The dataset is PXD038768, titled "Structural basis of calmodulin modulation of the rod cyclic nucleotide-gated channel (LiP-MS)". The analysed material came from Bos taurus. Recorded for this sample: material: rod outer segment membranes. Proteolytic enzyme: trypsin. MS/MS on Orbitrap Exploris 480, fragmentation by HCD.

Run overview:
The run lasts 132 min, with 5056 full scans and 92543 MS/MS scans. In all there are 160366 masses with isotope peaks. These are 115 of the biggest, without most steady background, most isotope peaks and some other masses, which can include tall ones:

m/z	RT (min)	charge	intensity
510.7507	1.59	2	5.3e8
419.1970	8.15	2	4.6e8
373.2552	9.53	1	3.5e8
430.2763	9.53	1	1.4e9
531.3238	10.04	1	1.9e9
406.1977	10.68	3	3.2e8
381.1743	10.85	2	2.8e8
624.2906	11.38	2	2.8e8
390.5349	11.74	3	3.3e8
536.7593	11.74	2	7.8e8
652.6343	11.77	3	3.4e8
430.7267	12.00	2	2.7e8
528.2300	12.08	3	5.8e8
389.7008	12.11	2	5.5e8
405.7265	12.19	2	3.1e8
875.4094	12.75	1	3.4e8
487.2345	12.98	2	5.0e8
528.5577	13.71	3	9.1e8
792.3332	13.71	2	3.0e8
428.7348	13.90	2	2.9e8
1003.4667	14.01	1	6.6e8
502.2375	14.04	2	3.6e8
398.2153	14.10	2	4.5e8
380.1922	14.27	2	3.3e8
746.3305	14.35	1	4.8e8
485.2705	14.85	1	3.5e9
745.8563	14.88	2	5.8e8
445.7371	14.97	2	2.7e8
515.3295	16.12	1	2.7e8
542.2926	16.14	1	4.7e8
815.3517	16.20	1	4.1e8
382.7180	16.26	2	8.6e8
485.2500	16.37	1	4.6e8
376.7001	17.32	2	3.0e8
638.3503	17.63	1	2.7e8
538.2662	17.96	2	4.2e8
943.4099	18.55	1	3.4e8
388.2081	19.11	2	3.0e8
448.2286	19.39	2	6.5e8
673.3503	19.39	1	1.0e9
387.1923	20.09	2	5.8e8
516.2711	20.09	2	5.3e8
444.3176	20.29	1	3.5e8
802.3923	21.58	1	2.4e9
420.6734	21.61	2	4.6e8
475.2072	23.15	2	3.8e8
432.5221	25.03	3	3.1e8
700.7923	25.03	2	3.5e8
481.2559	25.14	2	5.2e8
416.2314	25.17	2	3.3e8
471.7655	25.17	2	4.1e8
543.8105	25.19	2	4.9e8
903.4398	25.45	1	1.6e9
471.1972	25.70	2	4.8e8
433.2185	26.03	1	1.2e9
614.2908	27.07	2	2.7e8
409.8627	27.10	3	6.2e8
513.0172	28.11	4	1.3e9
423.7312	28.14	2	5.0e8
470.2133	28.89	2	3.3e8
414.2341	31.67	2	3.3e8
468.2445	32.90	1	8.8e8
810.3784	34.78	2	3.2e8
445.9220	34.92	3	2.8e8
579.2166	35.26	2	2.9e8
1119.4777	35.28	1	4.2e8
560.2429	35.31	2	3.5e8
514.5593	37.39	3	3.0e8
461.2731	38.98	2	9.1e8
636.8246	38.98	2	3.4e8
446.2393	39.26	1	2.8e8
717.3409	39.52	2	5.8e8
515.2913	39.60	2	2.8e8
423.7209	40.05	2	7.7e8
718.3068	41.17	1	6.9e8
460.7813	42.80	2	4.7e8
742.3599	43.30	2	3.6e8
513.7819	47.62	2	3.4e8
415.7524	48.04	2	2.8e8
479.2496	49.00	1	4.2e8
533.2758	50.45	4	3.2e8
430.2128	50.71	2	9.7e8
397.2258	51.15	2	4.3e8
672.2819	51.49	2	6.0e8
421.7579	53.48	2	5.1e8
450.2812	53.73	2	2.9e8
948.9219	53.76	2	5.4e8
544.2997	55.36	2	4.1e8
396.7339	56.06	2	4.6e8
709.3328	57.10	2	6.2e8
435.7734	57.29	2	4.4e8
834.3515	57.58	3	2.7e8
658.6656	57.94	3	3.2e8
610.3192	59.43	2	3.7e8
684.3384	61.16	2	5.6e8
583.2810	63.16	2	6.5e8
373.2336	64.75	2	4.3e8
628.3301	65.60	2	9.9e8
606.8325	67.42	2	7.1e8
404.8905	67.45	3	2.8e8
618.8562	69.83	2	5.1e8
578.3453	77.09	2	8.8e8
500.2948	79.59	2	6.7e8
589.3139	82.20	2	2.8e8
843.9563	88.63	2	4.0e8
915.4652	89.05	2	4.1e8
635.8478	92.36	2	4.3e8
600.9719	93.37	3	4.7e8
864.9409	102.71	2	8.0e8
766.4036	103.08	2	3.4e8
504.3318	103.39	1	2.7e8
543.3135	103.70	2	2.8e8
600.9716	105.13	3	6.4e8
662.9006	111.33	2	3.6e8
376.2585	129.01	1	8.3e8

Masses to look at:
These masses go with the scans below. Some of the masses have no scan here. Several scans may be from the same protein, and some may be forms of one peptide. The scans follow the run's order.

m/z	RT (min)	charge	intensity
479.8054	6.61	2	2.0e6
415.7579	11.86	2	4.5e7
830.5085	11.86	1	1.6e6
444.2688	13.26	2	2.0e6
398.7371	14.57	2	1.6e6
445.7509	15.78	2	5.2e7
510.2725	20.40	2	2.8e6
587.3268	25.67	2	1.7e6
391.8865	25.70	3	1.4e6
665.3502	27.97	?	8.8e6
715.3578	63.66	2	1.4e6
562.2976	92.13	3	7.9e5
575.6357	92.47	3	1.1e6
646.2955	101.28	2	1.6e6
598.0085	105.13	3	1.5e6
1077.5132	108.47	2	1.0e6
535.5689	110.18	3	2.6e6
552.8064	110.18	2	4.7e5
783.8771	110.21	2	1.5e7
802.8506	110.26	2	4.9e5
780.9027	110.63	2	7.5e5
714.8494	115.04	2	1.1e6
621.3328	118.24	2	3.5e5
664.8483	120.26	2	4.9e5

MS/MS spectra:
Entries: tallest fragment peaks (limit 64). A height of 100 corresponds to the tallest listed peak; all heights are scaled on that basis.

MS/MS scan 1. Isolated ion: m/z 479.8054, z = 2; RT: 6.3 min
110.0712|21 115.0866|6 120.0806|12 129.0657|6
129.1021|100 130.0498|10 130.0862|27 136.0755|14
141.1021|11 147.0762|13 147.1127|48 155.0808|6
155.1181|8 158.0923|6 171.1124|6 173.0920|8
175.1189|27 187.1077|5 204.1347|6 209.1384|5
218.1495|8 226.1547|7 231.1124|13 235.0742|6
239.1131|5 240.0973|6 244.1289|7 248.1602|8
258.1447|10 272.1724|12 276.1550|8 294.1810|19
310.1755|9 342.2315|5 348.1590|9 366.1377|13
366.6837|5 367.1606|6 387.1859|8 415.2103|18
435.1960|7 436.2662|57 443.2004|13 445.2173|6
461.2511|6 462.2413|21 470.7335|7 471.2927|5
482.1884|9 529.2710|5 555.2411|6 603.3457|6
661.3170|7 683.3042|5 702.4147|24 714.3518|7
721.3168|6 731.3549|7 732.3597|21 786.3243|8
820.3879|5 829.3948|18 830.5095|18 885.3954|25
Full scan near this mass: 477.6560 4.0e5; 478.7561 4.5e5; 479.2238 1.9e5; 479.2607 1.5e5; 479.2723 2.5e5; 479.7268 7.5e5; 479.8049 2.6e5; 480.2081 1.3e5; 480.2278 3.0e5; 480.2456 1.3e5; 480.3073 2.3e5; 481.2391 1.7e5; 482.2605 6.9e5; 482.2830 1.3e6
Top hit: KKVQNITK
Probability correct: 99%
Peak labels: 147.1127 (y1 +K), 248.1602 (y2 +T), 603.3457 (y5 +QNI), 702.4147 (y6 +V), 830.5095 (y7 +K), 129.1021 (y1-18), 130.0862 (y1-17), 471.2927 (precursor-17(2+))

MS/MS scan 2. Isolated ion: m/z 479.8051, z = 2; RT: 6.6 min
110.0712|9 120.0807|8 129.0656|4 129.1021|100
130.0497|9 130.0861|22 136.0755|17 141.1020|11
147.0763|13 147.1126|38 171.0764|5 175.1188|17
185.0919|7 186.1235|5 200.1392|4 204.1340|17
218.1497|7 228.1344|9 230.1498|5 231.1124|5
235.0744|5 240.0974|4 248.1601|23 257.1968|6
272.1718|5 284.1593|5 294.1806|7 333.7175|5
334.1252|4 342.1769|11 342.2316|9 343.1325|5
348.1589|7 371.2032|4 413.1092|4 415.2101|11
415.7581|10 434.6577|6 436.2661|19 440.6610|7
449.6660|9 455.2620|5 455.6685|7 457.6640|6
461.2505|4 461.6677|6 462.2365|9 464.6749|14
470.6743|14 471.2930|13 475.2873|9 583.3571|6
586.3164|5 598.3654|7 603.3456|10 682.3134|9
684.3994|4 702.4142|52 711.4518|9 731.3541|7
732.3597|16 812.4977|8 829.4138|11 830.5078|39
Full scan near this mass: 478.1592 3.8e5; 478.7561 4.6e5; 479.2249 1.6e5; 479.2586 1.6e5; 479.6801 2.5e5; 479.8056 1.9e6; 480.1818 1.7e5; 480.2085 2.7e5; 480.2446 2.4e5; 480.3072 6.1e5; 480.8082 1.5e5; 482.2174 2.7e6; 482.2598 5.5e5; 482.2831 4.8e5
The same precursor as scan 1 and at about the same time. Recurring here: that scan's y1, y2, y5, y6 and y7.
Top hit: KKVQNITK
Probability correct: 99%
Peak labels: 147.1126 (y1 +K), 248.1601 (y2 +T), 475.2873 (y4 +NI), 603.3456 (y5 +Q), 702.4142 (y6 +V), 830.5078 (y7 +K), 415.7581 (y7(2+)), 257.1968 (b2 +KK), 598.3654 (b5 +VQN), 711.4518 (b6 +I), 812.4977 (b7 +T), 129.1021 (y1-18), 130.0861 (y1-17), 230.1498 (y2-18), 586.3164 (y5-17), 684.3994 (y6-18), 471.2930 (precursor-17(2+)), 342.1769 (int(VQN)), 455.2620 (int(VQNI))

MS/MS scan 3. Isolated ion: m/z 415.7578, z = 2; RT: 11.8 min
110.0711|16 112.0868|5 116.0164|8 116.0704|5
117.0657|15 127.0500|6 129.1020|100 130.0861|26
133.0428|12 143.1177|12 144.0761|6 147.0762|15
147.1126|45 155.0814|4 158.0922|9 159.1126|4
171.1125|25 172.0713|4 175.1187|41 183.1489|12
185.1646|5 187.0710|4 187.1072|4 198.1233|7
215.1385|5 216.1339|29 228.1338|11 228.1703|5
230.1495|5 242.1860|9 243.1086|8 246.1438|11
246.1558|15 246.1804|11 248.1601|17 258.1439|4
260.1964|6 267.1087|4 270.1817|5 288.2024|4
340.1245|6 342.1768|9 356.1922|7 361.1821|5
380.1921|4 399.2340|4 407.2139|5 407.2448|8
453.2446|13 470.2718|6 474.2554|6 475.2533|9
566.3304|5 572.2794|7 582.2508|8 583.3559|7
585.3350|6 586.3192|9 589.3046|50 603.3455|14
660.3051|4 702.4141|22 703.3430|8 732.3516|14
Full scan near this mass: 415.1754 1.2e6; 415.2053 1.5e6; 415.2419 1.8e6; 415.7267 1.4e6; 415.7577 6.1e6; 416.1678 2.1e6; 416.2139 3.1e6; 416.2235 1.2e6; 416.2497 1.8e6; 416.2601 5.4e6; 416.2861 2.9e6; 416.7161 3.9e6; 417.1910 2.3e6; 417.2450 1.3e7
Against scan 2, the neutral mass is about 128.09 Da lighter. Recurring here: that scan's y1, y2, y5 and y6. Moved by the same mass: that scan's b5 to 470.2718 (b4 here), b6 to 583.3559 (b5 here).
Top hit: KVQNITK
Probability correct: 99%
Peak labels: 147.1126 (y1 +K), 248.1601 (y2 +T), 603.3455 (y5 +QNI), 702.4141 (y6 +V), 228.1703 (b2 +KV), 470.2718 (b4 +QN), 583.3559 (b5 +I), 129.1020 (y1-18), 130.0861 (y1-17), 230.1495 (y2-18), 585.3350 (y5-18), 586.3192 (y5-17), 453.2446 (b4-17), 566.3304 (b5-17), 407.2448 (precursor-17(2+)), 342.1768 (int(VQN)), 356.1922 (int(QNI))

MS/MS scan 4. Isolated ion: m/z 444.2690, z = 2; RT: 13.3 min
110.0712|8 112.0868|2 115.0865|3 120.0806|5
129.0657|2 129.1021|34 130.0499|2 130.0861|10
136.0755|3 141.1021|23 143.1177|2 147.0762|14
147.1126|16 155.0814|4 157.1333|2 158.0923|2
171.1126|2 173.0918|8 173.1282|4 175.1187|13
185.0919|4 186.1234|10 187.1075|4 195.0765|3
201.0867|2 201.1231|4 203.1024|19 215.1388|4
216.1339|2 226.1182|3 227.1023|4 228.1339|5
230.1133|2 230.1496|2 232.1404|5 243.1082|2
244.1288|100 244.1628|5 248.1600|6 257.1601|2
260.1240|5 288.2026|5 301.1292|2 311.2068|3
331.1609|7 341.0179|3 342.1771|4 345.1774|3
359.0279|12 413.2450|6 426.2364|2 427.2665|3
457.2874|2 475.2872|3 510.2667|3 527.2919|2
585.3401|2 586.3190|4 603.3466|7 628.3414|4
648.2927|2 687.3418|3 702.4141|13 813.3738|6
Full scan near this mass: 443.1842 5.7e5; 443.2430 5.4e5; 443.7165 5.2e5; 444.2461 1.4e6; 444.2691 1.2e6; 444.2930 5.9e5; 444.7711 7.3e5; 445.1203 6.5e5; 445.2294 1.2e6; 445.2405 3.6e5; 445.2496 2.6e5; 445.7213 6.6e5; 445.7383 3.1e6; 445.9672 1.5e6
Against scan 3, this peptide measures about 57.02 Da heavier. Recurring here: that scan's y1, y2, y5 and y6. Shifted by that mass: scan 3's b4 to 527.2919.
Top hit: [Carbamidomethyl]-KVQNITK
Probability correct: 75%
Other possibilities: K[Carbamidomethyl]VQNITK - 15%
Too few site-determining ions to place the modification firmly.
Peak labels, taking the likeliest candidate: 147.1126 (y1 +K), 248.1600 (y2 +T), 475.2872 (y4 +NI), 603.3466 (y5 +Q), 702.4141 (y6 +V), 186.1234 (b1 +[Carbamidomethyl]-K), 527.2919 (b4 +VQN), 129.1021 (y1-18), 130.0861 (y1-17), 230.1496 (y2-18), 585.3401 (y5-18), 586.3190 (y5-17), 510.2667 (b4-17)

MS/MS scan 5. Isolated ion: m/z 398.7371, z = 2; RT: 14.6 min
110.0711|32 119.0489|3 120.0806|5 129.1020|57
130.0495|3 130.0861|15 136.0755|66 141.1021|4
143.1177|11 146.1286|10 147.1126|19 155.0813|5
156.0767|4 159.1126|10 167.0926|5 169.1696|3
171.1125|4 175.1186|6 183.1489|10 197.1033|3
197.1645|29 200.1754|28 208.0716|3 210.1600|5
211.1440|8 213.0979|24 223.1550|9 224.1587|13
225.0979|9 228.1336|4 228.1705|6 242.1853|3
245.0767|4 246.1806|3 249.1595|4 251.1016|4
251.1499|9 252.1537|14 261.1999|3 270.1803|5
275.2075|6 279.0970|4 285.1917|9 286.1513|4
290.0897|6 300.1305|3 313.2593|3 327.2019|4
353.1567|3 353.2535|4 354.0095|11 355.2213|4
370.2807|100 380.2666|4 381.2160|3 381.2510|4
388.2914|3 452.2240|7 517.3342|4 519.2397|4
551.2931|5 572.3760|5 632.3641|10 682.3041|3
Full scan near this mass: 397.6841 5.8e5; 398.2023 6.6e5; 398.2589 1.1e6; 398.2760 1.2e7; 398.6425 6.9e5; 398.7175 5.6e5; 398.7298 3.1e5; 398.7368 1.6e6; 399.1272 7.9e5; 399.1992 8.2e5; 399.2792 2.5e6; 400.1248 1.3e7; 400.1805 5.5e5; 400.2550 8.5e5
Top hit: SHGAVVVK
Probability correct: 85%
Other possibilities: something unlisted - 15%
Peak labels: 147.1126 (y1 +K), 246.1806 (y2 +V), 572.3760 (y6), 355.2213 (y7(2+) +H), 225.0979 (b2 +SH), 353.1567 (b4 +GA), 452.2240 (b5 +V), 551.2931 (b6 +V), 129.1020 (y1-18), 130.0861 (y1-17), 228.1705 (y2-18), 197.1033 (a2), 110.0711 (Imm-H)

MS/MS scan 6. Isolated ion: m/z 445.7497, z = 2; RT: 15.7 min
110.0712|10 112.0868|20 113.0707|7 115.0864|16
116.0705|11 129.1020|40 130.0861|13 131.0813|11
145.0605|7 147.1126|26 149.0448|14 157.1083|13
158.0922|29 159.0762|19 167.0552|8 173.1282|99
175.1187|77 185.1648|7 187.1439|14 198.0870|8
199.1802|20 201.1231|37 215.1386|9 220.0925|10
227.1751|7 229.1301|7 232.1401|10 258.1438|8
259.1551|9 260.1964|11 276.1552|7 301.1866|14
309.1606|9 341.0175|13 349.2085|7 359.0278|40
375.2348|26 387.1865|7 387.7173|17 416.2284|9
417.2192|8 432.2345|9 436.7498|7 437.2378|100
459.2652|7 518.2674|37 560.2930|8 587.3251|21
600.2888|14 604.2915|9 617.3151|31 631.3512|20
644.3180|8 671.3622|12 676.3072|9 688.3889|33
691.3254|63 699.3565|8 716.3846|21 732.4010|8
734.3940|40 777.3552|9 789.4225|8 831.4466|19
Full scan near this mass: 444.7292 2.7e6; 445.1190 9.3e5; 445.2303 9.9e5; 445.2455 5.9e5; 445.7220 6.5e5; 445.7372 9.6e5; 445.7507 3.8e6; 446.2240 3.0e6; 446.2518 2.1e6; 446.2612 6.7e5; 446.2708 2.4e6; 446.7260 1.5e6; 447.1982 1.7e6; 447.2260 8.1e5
Top hit: RFQQGVR
Probability correct: 99%
Peak labels: 175.1187 (y1 +R), 459.2652 (y4 +QGV), 587.3251 (y5 +Q), 734.3940 (y6 +F), 432.2345 (b3 +RFQ), 560.2930 (b4 +Q), 617.3151 (b5 +G), 309.1606 (b5(2+)), 716.3846 (b6 +V), 157.1083 (y1-18), 158.0922 (y1-17), 600.2888 (b5-17), 699.3565 (b6-17), 688.3889 (a6), 436.7498 (precursor-18(2+)), 437.2378 (precursor-17(2+)), 112.0868 (Imm-R-17)

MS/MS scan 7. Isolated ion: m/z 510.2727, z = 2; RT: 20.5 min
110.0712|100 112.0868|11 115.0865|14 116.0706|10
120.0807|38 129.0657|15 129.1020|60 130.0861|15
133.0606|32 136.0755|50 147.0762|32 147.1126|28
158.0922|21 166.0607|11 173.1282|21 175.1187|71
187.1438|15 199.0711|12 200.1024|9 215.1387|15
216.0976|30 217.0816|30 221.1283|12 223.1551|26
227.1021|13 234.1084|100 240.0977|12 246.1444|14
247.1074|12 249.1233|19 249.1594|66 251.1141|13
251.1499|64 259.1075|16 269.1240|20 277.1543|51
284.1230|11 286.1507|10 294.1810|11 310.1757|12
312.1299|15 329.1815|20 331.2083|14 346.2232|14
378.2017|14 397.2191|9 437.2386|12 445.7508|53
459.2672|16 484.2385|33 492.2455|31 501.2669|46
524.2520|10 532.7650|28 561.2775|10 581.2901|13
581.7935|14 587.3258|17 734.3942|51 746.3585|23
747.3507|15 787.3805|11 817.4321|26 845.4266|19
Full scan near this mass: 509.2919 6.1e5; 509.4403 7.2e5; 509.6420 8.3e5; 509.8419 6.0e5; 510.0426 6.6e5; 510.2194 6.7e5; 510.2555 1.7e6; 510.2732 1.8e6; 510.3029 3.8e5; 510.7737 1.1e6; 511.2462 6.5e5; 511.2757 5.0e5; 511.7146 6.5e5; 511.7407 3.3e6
Against scan 6, the neutral mass is about 129.05 Da heavier. The peaks in common include scan 6's y1, y4, y5 and y6. Moved by the same mass: scan 6's b3 to 561.2775 (b4 here), b5 to 746.3585 (b6 here), b6 to 845.4266 (b7 here).
Top hit: ERFQQGVR
Probability correct: 99%
Peak labels: 175.1187 (y1 +R), 331.2083 (y3 +GV), 459.2672 (y4 +Q), 587.3258 (y5 +Q), 734.3942 (y6 +F), 445.7508 (y7(2+) +R), 286.1507 (b2 +ER), 561.2775 (b4 +FQ), 746.3585 (b6 +QG), 845.4266 (b7 +V), 158.0922 (y1-17), 437.2386 (y7-17(2+)), 269.1240 (b2-17), 817.4321 (a7), 501.2669 (precursor-18(2+)), 112.0868 (Imm-R-17), 120.0807 (Imm-F)

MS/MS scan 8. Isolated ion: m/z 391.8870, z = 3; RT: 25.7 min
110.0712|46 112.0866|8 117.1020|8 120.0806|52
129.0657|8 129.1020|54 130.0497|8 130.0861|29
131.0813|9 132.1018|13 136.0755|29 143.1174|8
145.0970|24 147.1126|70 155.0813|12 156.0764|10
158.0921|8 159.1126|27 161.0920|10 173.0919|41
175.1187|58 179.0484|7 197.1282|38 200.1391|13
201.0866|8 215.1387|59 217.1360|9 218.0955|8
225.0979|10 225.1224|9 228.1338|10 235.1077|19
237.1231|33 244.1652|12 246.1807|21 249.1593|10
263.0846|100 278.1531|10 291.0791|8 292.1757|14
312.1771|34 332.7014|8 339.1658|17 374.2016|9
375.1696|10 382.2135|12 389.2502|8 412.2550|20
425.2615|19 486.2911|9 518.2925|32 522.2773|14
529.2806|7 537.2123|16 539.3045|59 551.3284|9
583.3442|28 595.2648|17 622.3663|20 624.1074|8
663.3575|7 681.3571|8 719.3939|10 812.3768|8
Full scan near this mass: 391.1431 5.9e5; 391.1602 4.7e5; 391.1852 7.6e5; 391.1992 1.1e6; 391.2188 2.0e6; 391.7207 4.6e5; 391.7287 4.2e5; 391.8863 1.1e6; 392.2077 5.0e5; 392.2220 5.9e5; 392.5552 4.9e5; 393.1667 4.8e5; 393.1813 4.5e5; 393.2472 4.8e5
Top hit: VQNITKEDVK
Probability correct: 90%
Peak labels: 147.1126 (y1 +K), 246.1807 (y2 +V), 719.3939 (y6), 228.1338 (b2 +VQ), 129.1020 (y1-18), 130.0861 (y1-17), 529.2806 (y9-17(2+)), 200.1391 (a2)

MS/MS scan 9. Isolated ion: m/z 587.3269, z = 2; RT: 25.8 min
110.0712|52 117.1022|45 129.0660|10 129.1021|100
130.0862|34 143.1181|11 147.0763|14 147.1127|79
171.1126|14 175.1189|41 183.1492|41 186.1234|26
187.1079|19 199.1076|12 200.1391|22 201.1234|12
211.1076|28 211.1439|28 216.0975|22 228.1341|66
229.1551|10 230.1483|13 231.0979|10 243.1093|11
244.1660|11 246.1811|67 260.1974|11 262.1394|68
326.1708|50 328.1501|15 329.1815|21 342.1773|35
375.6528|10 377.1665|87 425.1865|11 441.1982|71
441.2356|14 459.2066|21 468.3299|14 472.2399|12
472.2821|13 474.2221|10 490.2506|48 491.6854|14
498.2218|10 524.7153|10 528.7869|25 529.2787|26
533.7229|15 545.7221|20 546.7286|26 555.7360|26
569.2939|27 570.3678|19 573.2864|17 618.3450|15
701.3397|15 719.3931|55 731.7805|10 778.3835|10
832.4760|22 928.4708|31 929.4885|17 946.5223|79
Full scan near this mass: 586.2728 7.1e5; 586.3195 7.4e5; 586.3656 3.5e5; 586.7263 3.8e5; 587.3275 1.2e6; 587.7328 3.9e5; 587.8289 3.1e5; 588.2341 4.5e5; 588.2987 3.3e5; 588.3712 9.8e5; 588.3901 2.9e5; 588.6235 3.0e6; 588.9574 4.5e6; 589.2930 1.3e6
The same neutral mass as scan 8, in a different charge state and at about the same time. The peaks in common include scan 8's b2, y1, y2 and y6.
Top hit: VQNITKEDVK
Probability correct: 99%
Peak labels: 147.1127 (y1 +K), 246.1811 (y2 +V), 490.2506 (y4 +ED), 618.3450 (y5 +K), 719.3931 (y6 +T), 832.4760 (y7 +I), 946.5223 (y8 +N), 228.1341 (b2 +VQ), 342.1773 (b3 +N), 928.4708 (b8), 129.1021 (y1-18), 130.0862 (y1-17), 229.1551 (y2-17), 472.2399 (y4-18), 929.4885 (y8-17), 528.7869 (y9-18(2+)), 529.2787 (y9-17(2+)), 211.1076 (b2-17), 200.1391 (a2), 329.1815 (int(NIT)), 474.2221 (int(TKED))

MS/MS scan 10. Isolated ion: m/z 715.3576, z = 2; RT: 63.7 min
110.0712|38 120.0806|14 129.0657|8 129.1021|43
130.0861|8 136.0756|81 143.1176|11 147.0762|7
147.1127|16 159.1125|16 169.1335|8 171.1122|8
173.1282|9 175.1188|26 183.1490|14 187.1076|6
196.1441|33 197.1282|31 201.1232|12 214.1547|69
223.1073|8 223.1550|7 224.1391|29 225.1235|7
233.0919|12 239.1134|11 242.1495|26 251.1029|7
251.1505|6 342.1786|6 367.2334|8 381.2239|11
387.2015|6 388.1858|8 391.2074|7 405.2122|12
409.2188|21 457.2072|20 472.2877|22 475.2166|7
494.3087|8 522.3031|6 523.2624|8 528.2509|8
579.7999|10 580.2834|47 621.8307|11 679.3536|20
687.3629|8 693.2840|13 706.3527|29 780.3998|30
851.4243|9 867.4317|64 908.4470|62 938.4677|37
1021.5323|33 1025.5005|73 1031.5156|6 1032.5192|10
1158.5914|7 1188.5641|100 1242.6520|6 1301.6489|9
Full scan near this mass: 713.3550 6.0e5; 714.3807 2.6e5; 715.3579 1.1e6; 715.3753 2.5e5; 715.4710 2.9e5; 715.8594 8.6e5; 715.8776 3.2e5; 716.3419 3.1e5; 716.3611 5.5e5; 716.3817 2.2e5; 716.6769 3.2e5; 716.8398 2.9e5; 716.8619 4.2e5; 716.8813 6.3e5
Top hit: QLYSASTVGSFNR
Probability correct: 99%
Peak labels: 175.1188 (y1 +R), 523.2624 (y4 +SFN), 580.2834 (y5 +G), 679.3536 (y6 +V), 780.3998 (y7 +T), 867.4317 (y8 +S), 938.4677 (y9 +A), 1025.5005 (y10 +S), 1188.5641 (y11 +Y), 1301.6489 (y12 +L), 242.1495 (b2 +QL), 405.2122 (b3 +Y), 224.1391 (b2-18), 225.1235 (b2-17), 387.2015 (b3-18), 388.1858 (b3-17), 475.2166 (b4-17), 214.1547 (a2), 706.3527 (precursor-18(2+)), 173.1282 (int(TV-28)), 201.1232 (int(TV)), 223.1073 (int(YS-28)), 233.0919 (int(YS-18)), 251.1029 (int(YS)), 120.0806 (Imm-F), 136.0756 (Imm-Y)
Another precursor seems to contribute: GITHIGYTDLPSR [z=2] - 171.1122 (b2), 409.2188 (b4), 472.2877 (y4), 522.3031 (b5), 851.4243 (y7), 908.4470 (y8), 1021.5323 (y9), 1158.5914 (y10)

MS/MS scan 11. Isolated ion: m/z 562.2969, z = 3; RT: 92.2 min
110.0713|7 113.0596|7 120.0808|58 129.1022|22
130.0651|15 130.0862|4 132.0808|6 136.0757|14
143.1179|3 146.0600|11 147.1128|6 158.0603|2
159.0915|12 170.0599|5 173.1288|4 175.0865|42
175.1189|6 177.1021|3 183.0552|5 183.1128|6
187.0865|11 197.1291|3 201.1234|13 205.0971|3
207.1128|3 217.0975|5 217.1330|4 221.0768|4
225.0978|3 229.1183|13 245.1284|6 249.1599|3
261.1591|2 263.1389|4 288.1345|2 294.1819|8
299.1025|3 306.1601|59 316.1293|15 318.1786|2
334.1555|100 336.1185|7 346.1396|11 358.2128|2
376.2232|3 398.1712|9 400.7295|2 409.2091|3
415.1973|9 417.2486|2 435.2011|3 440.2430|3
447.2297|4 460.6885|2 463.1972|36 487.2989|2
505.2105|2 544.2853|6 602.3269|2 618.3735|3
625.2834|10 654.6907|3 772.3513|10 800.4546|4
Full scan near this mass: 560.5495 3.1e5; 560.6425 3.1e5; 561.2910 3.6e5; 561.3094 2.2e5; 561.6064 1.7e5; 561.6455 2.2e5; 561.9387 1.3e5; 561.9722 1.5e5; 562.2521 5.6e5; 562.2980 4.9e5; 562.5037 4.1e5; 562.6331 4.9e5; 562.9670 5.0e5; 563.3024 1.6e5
Top hit: KKVTVEDLFSEDFK
Probability correct: 99%
Peak labels: 147.1128 (y1 +K), 294.1819 (y2 +F), 409.2091 (y3 +D), 625.2834 (y5 +SE), 772.3513 (y6 +F), 129.1022 (b2(2+) +KK), 800.4546 (b7), 400.7295 (b7(2+)), 130.0862 (y1-17), 120.0808 (Imm-F)

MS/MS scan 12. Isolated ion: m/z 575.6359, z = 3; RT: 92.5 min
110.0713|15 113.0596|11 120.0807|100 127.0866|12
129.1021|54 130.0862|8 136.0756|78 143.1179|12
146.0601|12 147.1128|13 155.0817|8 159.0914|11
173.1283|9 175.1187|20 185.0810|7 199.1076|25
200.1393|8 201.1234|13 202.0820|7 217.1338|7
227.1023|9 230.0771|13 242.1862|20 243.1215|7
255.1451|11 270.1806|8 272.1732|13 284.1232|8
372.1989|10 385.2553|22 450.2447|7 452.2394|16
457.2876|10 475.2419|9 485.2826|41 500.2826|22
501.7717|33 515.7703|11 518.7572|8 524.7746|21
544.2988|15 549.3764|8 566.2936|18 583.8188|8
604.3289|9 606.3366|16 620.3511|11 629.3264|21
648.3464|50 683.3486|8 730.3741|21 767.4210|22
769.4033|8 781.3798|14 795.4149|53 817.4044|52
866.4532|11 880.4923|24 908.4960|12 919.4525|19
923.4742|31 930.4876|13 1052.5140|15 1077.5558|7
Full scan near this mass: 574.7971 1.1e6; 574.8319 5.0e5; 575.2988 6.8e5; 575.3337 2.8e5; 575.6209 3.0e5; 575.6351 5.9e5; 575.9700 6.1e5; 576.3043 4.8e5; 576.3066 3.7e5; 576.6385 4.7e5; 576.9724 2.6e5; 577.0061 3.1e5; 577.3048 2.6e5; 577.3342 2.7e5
Top hit: RSQIYFLSTEDLPR
Probability correct: 99%
Peak labels: 175.1187 (y1 +R), 272.1732 (y2 +P), 385.2553 (y3 +L), 500.2826 (y4 +D), 629.3264 (y5 +E), 730.3741 (y6 +T), 817.4044 (y7 +S), 930.4876 (y8 +L), 1077.5558 (y9 +F), 372.1989 (b3 +RSQ), 485.2826 (b4 +I), 648.3464 (b5 +Y), 795.4149 (b6 +F), 908.4960 (b7 +L), 255.1451 (y2-17), 457.2876 (a4), 620.3511 (a5), 767.4210 (a6), 173.1283 (int(LS-28)), 201.1234 (int(LS)), 120.0807 (Imm-F), 136.0756 (Imm-Y)

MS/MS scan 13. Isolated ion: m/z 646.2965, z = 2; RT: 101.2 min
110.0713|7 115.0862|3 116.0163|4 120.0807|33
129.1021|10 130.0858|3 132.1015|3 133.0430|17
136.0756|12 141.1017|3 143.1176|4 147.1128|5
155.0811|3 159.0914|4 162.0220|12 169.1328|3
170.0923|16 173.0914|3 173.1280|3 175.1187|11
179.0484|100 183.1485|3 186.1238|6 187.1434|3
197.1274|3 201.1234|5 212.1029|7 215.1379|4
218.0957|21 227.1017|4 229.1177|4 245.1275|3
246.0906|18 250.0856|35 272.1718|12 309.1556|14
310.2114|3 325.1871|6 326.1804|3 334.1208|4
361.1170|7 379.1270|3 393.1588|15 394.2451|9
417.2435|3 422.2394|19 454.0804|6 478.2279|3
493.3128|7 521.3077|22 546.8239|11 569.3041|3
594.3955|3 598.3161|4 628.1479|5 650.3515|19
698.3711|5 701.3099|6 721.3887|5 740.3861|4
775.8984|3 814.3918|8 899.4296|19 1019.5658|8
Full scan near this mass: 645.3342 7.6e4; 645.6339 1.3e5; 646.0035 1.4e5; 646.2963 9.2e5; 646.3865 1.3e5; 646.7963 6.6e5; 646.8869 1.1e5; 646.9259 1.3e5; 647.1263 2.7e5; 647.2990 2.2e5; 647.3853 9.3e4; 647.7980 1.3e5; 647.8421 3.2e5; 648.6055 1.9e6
Top hit: NMFPPNLVEAC[Carbamidomethyl]
Probability correct: 99%
Peak labels: 179.0484 (y1 +C[Carbamidomethyl]), 250.0856 (y2 +A), 379.1270 (y3 +E), 899.4296 (y8), 246.0906 (b2 +NM), 393.1588 (b3 +F), 701.3099 (b6 +PPN), 814.3918 (b7 +L), 361.1170 (y3-18), 218.0957 (a2), 201.1234 (int(VE-28)), 212.1029 (int(PN)), 229.1177 (int(VE)), 245.1275 (int(FP)), 309.1556 (int(PPN)), 325.1871 (int(PNL)), 422.2394 (int(PPNL)), 521.3077 (int(PPNLV)), 650.3515 (int(PPNLVE)), 120.0807 (Imm-F), 133.0430 (Imm-C(cam))

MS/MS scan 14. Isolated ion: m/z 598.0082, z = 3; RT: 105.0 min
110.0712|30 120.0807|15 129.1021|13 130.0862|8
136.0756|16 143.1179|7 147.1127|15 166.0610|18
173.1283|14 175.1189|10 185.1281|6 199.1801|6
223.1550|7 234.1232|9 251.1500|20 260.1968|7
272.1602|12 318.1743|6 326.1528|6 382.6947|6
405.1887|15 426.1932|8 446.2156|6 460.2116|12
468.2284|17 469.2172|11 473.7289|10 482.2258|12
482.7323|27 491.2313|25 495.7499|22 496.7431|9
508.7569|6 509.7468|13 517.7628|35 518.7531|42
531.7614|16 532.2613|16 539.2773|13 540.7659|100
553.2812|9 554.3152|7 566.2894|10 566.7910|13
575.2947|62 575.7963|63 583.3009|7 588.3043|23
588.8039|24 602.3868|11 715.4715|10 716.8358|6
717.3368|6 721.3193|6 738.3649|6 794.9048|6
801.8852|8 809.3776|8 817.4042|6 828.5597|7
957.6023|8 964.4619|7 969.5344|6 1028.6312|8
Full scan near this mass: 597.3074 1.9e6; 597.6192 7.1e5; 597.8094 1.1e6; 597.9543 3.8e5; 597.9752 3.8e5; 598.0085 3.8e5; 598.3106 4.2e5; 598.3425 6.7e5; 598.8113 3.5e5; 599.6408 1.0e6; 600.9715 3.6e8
Top hit: IHFQHTAELITQLIK
Probability correct: 99%
Peak labels: 147.1127 (y1 +K), 260.1968 (y2 +I), 602.3868 (y5 +TQL), 715.4715 (y6 +I), 828.5597 (y7 +L), 957.6023 (y8 +E), 1028.6312 (y9 +A), 251.1500 (b2 +IH), 382.6947 (b6(2+)), 964.4619 (b8 +AE), 482.7323 (b8(2+)), 539.2773 (b9(2+) +L), 129.1021 (y1-18), 130.0862 (y1-17), 817.4042 (b7-18), 473.7289 (b8-18(2+)), 223.1550 (a2), 110.0712 (Imm-H), 120.0807 (Imm-F)

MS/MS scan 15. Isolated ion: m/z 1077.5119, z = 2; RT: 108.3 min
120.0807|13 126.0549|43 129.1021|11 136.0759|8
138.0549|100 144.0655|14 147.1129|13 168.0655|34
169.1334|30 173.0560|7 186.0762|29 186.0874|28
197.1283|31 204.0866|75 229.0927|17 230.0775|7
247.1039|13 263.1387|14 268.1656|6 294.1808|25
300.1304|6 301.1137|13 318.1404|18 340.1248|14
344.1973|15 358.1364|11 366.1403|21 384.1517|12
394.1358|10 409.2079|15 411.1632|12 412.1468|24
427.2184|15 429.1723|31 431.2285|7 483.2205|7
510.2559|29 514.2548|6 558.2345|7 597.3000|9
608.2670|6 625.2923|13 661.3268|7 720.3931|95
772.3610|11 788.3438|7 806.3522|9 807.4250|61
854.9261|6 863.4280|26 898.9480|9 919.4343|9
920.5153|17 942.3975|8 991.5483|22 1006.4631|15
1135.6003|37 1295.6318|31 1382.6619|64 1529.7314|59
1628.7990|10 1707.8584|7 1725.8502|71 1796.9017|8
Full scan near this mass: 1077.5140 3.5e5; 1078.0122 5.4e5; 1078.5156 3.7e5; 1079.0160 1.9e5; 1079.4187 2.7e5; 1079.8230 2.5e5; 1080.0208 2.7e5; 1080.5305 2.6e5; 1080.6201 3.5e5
Top hit: GDGQAPVFSC[Carbamidomethyl]GSALSPITDFK
Probability correct: 99%
Peak labels: 147.1129 (y1 +K), 294.1808 (y2 +F), 409.2079 (y3 +D), 510.2559 (y4 +T), 720.3931 (y6 +PI), 807.4250 (y7 +S), 920.5153 (y8 +L), 991.5483 (y9 +A), 1135.6003 (y11 +GS), 1295.6318 (y12 +C[Carbamidomethyl]), 1382.6619 (y13 +S), 1529.7314 (y14 +F), 1628.7990 (y15 +V), 1725.8502 (y16 +P), 863.4280 (y16(2+)), 1796.9017 (y17 +A), 898.9480 (y17(2+)), 173.0560 (b2 +GD), 230.0775 (b3 +G), 358.1364 (b4 +Q), 429.1723 (b5 +A), 625.2923 (b7 +PV), 772.3610 (b8 +F), 129.1021 (y1-18), 340.1248 (b4-18), 411.1632 (b5-18), 412.1468 (b5-17), 608.2670 (b7-17), 597.3000 (a7), 169.1334 (int(PV-28)), 186.0874 (int(GQ)), 197.1283 (int(PV)), 268.1656 (int(APV)), 301.1137 (int(DGQ)), 344.1973 (int(PVF)), 427.2184 (int(PITD)), 431.2285 (int(PVFS)), 120.0807 (Imm-F)

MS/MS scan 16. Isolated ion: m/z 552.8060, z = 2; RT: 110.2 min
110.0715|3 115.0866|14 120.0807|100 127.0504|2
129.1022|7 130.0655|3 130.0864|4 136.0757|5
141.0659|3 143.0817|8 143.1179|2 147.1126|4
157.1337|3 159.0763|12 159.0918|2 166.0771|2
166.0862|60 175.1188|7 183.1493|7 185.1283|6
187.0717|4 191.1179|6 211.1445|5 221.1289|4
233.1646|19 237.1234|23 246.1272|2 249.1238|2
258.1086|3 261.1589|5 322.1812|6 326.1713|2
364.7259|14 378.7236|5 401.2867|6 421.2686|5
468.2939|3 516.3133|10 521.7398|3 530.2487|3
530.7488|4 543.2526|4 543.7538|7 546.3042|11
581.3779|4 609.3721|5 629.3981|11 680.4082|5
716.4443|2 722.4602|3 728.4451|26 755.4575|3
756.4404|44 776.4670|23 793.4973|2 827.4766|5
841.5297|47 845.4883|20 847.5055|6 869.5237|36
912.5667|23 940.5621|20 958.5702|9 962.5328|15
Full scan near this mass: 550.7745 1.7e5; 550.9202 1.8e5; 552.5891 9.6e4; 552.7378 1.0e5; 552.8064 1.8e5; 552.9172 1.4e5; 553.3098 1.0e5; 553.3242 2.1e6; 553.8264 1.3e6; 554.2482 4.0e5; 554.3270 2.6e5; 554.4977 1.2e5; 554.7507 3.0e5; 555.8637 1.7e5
Top hit: AADAFLDLIR
Probability correct: 99%
Peak labels: 175.1188 (y1 +R), 401.2867 (y3 +LI), 516.3133 (y4 +D), 629.3981 (y5 +L), 776.4670 (y6 +F), 847.5055 (y7 +A), 962.5328 (y8 +D), 143.0817 (b2 +AA), 258.1086 (b3 +D), 115.0866 (a2), 120.0807 (Imm-F)

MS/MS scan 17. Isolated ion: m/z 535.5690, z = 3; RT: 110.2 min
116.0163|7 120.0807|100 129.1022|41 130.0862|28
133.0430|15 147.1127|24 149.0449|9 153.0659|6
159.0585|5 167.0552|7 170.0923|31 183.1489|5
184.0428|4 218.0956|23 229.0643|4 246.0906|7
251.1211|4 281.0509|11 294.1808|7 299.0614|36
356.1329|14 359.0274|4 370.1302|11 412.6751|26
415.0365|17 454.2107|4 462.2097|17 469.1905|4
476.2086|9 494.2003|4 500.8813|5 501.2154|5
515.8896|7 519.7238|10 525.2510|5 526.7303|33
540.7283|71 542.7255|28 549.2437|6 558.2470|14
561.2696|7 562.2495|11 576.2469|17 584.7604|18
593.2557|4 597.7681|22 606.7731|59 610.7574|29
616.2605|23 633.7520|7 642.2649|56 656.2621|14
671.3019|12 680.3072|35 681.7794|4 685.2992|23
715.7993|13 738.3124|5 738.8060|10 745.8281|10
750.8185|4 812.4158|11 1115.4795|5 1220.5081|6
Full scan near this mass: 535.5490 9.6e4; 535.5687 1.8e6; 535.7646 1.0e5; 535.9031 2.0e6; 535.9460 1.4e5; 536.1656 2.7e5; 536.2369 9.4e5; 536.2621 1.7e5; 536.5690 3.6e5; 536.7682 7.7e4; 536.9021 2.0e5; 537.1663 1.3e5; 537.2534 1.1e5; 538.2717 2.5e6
Top hit: NMFPPNLVEAC[Carbamidomethyl]FK with a calcium ion in place of two protons (+37.947 Da) (unlocalised)
Probability correct: 90%
Peak labels: 147.1127 (y1 +K), 294.1808 (y2 +F), 454.2107 (y3 +C[Carbamidomethyl]), 525.2510 (y4 +A), 1115.4795 (y9), 558.2470 (y9(2+)), 606.7731 (y10(2+) +P), 680.3072 (y11(2+) +F), 745.8281 (y12(2+) +M), 246.0906 (b2 +NM), 129.1022 (y1-18), 130.0862 (y1-17), 549.2437 (y9-18(2+)), 597.7681 (y10-18(2+)), 671.3019 (y11-18(2+)), 229.0643 (b2-17), 218.0956 (a2), 120.0807 (Imm-F), 133.0430 (Imm-C(cam))

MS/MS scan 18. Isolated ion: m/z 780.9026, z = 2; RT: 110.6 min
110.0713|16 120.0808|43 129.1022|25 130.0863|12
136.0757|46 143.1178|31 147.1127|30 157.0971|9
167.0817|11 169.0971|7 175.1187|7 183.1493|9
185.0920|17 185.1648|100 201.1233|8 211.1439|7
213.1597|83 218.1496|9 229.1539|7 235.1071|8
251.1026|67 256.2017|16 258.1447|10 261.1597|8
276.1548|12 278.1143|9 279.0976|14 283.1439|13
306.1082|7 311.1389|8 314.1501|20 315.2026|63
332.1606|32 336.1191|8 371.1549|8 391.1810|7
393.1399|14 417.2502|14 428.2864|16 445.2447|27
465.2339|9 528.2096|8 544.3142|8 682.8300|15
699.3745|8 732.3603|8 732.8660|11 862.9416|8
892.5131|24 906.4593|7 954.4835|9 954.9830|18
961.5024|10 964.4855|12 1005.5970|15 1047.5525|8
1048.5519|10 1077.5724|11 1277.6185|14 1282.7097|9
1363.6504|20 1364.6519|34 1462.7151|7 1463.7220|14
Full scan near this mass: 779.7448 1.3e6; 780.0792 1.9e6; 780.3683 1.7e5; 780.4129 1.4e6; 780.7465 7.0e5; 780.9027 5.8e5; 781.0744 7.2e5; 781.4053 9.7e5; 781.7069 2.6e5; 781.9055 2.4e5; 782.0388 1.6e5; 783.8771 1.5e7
Top hit: DYGGYLSTYLLPAK
Probability correct: 99%
Peak labels: 147.1127 (y1 +K), 218.1496 (y2 +A), 315.2026 (y3 +P), 428.2864 (y4 +L), 892.5131 (y8), 1005.5970 (y9 +L), 1282.7097 (y12 +GGY), 279.0976 (b2 +DY), 336.1191 (b3 +G), 393.1399 (b4 +G), 129.1022 (y1-18), 130.0863 (y1-17), 201.1233 (y2-17), 251.1026 (a2), 278.1143 (int(YGG)), 465.2339 (int(YLST)), 136.0757 (Imm-Y)

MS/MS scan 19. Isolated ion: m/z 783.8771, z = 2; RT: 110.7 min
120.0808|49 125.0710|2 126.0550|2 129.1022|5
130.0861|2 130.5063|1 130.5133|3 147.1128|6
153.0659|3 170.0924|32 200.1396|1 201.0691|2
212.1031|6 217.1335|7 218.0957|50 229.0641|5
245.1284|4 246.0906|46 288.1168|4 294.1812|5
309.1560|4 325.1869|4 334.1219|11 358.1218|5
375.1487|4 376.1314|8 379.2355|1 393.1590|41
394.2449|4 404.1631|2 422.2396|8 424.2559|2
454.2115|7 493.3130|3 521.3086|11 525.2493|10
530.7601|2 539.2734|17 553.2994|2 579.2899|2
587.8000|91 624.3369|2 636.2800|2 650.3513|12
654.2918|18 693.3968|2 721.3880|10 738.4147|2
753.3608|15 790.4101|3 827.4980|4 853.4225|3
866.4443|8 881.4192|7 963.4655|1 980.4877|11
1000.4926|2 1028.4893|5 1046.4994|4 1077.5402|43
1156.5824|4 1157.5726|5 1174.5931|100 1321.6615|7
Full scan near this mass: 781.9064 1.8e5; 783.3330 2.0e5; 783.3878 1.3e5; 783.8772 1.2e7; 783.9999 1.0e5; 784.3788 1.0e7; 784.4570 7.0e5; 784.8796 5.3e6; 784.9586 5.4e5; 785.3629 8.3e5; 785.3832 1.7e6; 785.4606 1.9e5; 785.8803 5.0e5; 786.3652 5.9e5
Relative to scan 17, the neutral mass is about 37.95 Da lighter. Shared peaks include that scan's b2, y1, y2, y3 and y4. Moved by the same mass, divided by the ion's charge: that scan's y9 to 1077.5402, y9(2+) to 539.2734, y10(2+) to 587.8000.
Top hit: NMFPPNLVEAC[Carbamidomethyl]FK
Probability correct: 99%
Peak labels: 147.1128 (y1 +K), 294.1812 (y2 +F), 454.2115 (y3 +C[Carbamidomethyl]), 525.2493 (y4 +A), 654.2918 (y5 +E), 753.3608 (y6 +V), 866.4443 (y7 +L), 980.4877 (y8 +N), 1077.5402 (y9 +P), 539.2734 (y9(2+)), 1174.5931 (y10 +P), 587.8000 (y10(2+)), 1321.6615 (y11 +F), 246.0906 (b2 +NM), 393.1590 (b3 +F), 129.1022 (y1-18), 130.0861 (y1-17), 636.2800 (y5-18), 963.4655 (y8-17), 530.7601 (y9-17(2+)), 1156.5824 (y10-18), 1157.5726 (y10-17), 579.2899 (y10-17(2+)), 229.0641 (b2-17), 375.1487 (b3-18), 376.1314 (b3-17), 218.0957 (a2), 212.1031 (int(PN)), 217.1335 (int(FP-28)), 245.1284 (int(FP)), 309.1560 (int(PPN)), 325.1869 (int(PNL)), 422.2396 (int(PPNL)), 424.2559 (int(PNLV)), 521.3086 (int(PPNLV)), 553.2994 (int(PNLVE)), 624.3369 (int(PNLVEA)), 650.3513 (int(PPNLVE)), 120.0808 (Imm-F)

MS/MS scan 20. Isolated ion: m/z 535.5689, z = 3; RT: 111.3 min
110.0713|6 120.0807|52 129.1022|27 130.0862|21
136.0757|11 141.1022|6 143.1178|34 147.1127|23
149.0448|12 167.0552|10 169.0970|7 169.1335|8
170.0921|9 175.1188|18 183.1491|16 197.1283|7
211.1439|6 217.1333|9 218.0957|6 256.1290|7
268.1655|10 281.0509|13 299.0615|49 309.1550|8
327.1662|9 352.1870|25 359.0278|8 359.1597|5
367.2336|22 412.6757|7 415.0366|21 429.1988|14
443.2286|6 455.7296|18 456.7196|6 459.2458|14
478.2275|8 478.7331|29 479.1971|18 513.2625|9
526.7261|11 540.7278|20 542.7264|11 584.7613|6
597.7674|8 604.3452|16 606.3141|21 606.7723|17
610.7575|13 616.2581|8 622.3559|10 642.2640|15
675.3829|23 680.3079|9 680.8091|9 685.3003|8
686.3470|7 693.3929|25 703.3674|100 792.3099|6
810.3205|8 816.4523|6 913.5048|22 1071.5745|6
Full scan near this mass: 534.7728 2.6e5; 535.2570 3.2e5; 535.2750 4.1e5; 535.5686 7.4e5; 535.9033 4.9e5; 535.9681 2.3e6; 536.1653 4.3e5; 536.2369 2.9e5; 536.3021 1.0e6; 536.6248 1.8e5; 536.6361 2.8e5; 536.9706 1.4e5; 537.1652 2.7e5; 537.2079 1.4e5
Top hit: NMFPPNLVEAC[Carbamidomethyl]FK, carrying a calcium ion in place of two protons (+37.947 Da) at an undetermined site
Probability correct: 40%
Other possibilities: something unlisted - 60%
Peak labels: 147.1127 (y1 +K), 606.7723 (y10(2+)), 680.3079 (y11(2+) +F), 129.1022 (y1-18), 130.0862 (y1-17), 597.7674 (y10-18(2+)), 218.0957 (a2), 120.0807 (Imm-F), 680.8091 (y11(2+) isotope)

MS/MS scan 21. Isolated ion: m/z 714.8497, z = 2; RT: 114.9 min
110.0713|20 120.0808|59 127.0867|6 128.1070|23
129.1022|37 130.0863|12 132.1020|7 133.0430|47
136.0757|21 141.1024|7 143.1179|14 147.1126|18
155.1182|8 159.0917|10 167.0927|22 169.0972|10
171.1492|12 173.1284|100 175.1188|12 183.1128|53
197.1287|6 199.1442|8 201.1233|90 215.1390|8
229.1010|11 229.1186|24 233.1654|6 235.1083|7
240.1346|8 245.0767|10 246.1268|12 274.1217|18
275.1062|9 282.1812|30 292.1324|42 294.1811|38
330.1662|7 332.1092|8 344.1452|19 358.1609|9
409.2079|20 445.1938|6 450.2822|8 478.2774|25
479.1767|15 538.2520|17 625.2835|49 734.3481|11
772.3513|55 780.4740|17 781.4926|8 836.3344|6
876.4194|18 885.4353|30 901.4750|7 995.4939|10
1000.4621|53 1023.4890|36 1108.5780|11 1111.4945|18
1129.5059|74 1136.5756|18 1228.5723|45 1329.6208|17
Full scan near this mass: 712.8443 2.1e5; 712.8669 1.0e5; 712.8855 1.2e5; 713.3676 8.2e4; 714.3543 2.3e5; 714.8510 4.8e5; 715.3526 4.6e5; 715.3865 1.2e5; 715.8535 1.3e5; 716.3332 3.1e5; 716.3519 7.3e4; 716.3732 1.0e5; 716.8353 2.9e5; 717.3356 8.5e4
Relative to scan 11, the neutral mass is about 256.18 Da lighter. The peaks in common include that scan's y1, y2, y3, y5 and y6.
Top hit: VTVEDLFSEDFK
Probability correct: 99%
Peak labels: 147.1126 (y1 +K), 294.1811 (y2 +F), 409.2079 (y3 +D), 538.2520 (y4 +E), 625.2835 (y5 +S), 772.3513 (y6 +F), 885.4353 (y7 +L), 1000.4621 (y8 +D), 1129.5059 (y9 +E), 1228.5723 (y10 +V), 1329.6208 (y11 +T), 201.1233 (b2 +VT), 129.1022 (y1-18), 130.0863 (y1-17), 1111.4945 (y9-18), 183.1128 (b2-18), 282.1812 (b3-18), 173.1284 (a2), 229.1186 (int(VE)), 235.1083 (int(FS)), 245.0767 (int(ED)), 330.1662 (int(TVE)), 332.1092 (int(SED)), 344.1452 (int(VED)), 358.1609 (int(EDL)), 445.1938 (int(TVED)), 479.1767 (int(FSED)), 120.0808 (Imm-F)

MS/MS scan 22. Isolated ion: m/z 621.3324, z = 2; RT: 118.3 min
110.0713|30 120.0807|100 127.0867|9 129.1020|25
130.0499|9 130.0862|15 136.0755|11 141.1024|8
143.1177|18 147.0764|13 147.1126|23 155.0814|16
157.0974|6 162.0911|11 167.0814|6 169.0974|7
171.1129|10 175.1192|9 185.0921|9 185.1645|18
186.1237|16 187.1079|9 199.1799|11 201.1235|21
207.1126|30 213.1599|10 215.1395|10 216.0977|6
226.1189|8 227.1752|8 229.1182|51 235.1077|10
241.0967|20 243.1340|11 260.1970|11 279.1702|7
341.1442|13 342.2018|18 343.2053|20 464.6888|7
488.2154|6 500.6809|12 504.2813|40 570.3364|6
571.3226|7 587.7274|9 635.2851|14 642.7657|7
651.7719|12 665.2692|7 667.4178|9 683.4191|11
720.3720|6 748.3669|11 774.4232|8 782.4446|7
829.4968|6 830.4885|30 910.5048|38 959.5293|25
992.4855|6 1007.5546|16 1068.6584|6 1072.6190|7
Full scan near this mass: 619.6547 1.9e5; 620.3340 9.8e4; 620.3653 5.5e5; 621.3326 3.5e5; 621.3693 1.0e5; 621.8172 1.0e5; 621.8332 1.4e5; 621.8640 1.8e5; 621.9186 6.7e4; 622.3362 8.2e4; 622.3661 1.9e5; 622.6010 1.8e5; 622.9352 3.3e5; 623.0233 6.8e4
Top hit: FSPGADFFLLK
Probability correct: 99%
Peak labels: 147.1126 (y1 +K), 260.1970 (y2 +L), 667.4178 (y5 +FFL), 782.4446 (y6 +D), 910.5048 (y8 +GA), 1007.5546 (y9 +P), 504.2813 (y9(2+)), 235.1077 (b2 +FS), 129.1020 (y1-18), 130.0862 (y1-17), 207.1126 (a2), 226.1189 (int(PGA)), 341.1442 (int(PGAD)), 488.2154 (int(PGADF)), 635.2851 (int(PGADFF)), 120.0807 (Imm-F)

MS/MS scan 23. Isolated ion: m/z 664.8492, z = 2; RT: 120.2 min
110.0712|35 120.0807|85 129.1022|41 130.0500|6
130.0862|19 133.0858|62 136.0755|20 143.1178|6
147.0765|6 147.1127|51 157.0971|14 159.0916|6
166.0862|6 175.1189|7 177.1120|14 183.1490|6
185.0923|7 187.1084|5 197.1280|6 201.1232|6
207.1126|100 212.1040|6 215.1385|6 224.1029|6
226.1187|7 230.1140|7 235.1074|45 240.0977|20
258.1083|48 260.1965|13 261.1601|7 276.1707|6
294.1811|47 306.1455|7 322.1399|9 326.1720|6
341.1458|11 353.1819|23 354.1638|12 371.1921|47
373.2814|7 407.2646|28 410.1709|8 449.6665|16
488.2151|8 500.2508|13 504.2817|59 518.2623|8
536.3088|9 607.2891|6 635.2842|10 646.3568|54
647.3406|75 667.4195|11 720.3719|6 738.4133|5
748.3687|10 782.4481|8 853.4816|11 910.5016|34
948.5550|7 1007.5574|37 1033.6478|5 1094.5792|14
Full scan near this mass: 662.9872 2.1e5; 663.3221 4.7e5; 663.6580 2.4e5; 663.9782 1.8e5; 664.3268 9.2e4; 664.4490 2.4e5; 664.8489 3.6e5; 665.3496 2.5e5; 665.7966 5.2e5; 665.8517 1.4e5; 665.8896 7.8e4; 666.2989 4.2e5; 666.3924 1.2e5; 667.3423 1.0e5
Relative to scan 22, this peptide measures about 87.03 Da heavier. Recurring here: that scan's y1, y2, y5, y6, y8, y9 and y9(2+). Shifted by that mass: that scan's b2 to 322.1399 (b3 here).
Top hit: SFSPGADFFLLK
Probability correct: 99%
Peak labels: 147.1127 (y1 +K), 260.1965 (y2 +L), 373.2814 (y3 +L), 667.4195 (y5 +FF), 782.4481 (y6 +D), 853.4816 (y7 +A), 910.5016 (y8 +G), 1007.5574 (y9 +P), 504.2817 (y9(2+)), 1094.5792 (y10 +S), 235.1074 (b2 +SF), 322.1399 (b3 +S), 129.1022 (y1-18), 130.0862 (y1-17), 207.1126 (a2), 226.1187 (int(PGA)), 341.1458 (int(PGAD)), 410.1709 (int(DFF)), 488.2151 (int(PGADF)), 635.2842 (int(PGADFF)), 120.0807 (Imm-F)

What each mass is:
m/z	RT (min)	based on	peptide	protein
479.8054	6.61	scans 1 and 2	KKVQNITK	SLC1A3
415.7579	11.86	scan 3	KVQNITK	SLC1A3
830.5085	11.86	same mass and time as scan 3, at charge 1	KVQNITK	SLC1A3
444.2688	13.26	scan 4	[Carbamidomethyl]-KVQNITK (site uncertain)	SLC1A3
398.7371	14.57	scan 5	SHGAVVVK	DPP6
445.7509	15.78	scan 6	RFQQGVR	SLC1A3
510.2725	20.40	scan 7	ERFQQGVR	SLC1A3
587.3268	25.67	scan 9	VQNITKEDVK	SLC1A3
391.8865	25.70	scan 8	VQNITKEDVK	SLC1A3
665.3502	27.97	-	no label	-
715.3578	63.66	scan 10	QLYSASTVGSFNR	DPP6
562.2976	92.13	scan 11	KKVTVEDLFSEDFK	DPP6
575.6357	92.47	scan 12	RSQIYFLSTEDLPR	DPP6
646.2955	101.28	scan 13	NMFPPNLVEAC[Carbamidomethyl]	SLC1A3
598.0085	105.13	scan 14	IHFQHTAELITQLIK	DPP6
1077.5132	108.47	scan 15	GDGQAPVFSC[Carbamidomethyl]GSALSPITDFK	DPP6
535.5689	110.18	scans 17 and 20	NMFPPNLVEAC[Carbamidomethyl]FK with a calcium ion in place of two protons (+37.947 Da) (unlocalised)	SLC1A3
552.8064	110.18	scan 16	AADAFLDLIR	SLC1A3
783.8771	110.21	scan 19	NMFPPNLVEAC[Carbamidomethyl]FK	SLC1A3
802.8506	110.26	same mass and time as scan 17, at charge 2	NMFPPNLVEAC[Carbamidomethyl]FK and a calcium ion in place of two protons (+37.947 Da), position not fixed by the fragments	SLC1A3
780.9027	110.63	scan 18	DYGGYLSTYLLPAK	DPP6
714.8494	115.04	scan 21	VTVEDLFSEDFK	DPP6
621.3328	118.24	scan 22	FSPGADFFLLK	DPP6
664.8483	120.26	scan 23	SFSPGADFFLLK	DPP6

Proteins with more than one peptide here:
- Scans 1, 2, 3, 4, 6, 7, 8, 9, 13, 16, 17 and 19: 8 peptides of Excitatory amino acid transporter 1 (SLC1A3, P46411). These scans cover residues 16-23, 31-42 and 166-188 of its 542 residues. Scan 20 may belong here too.
- Scans 5, 10, 11, 12, 14, 15, 18, 21, 22 and 23: 10 peptides of A-type potassium channel modulatory protein DPP6 (DPP6, P42659). These scans cover residues 127-140, 495-508, 511-523, 540-551, 650-657, 710-744 and 793-807 of its 863 residues.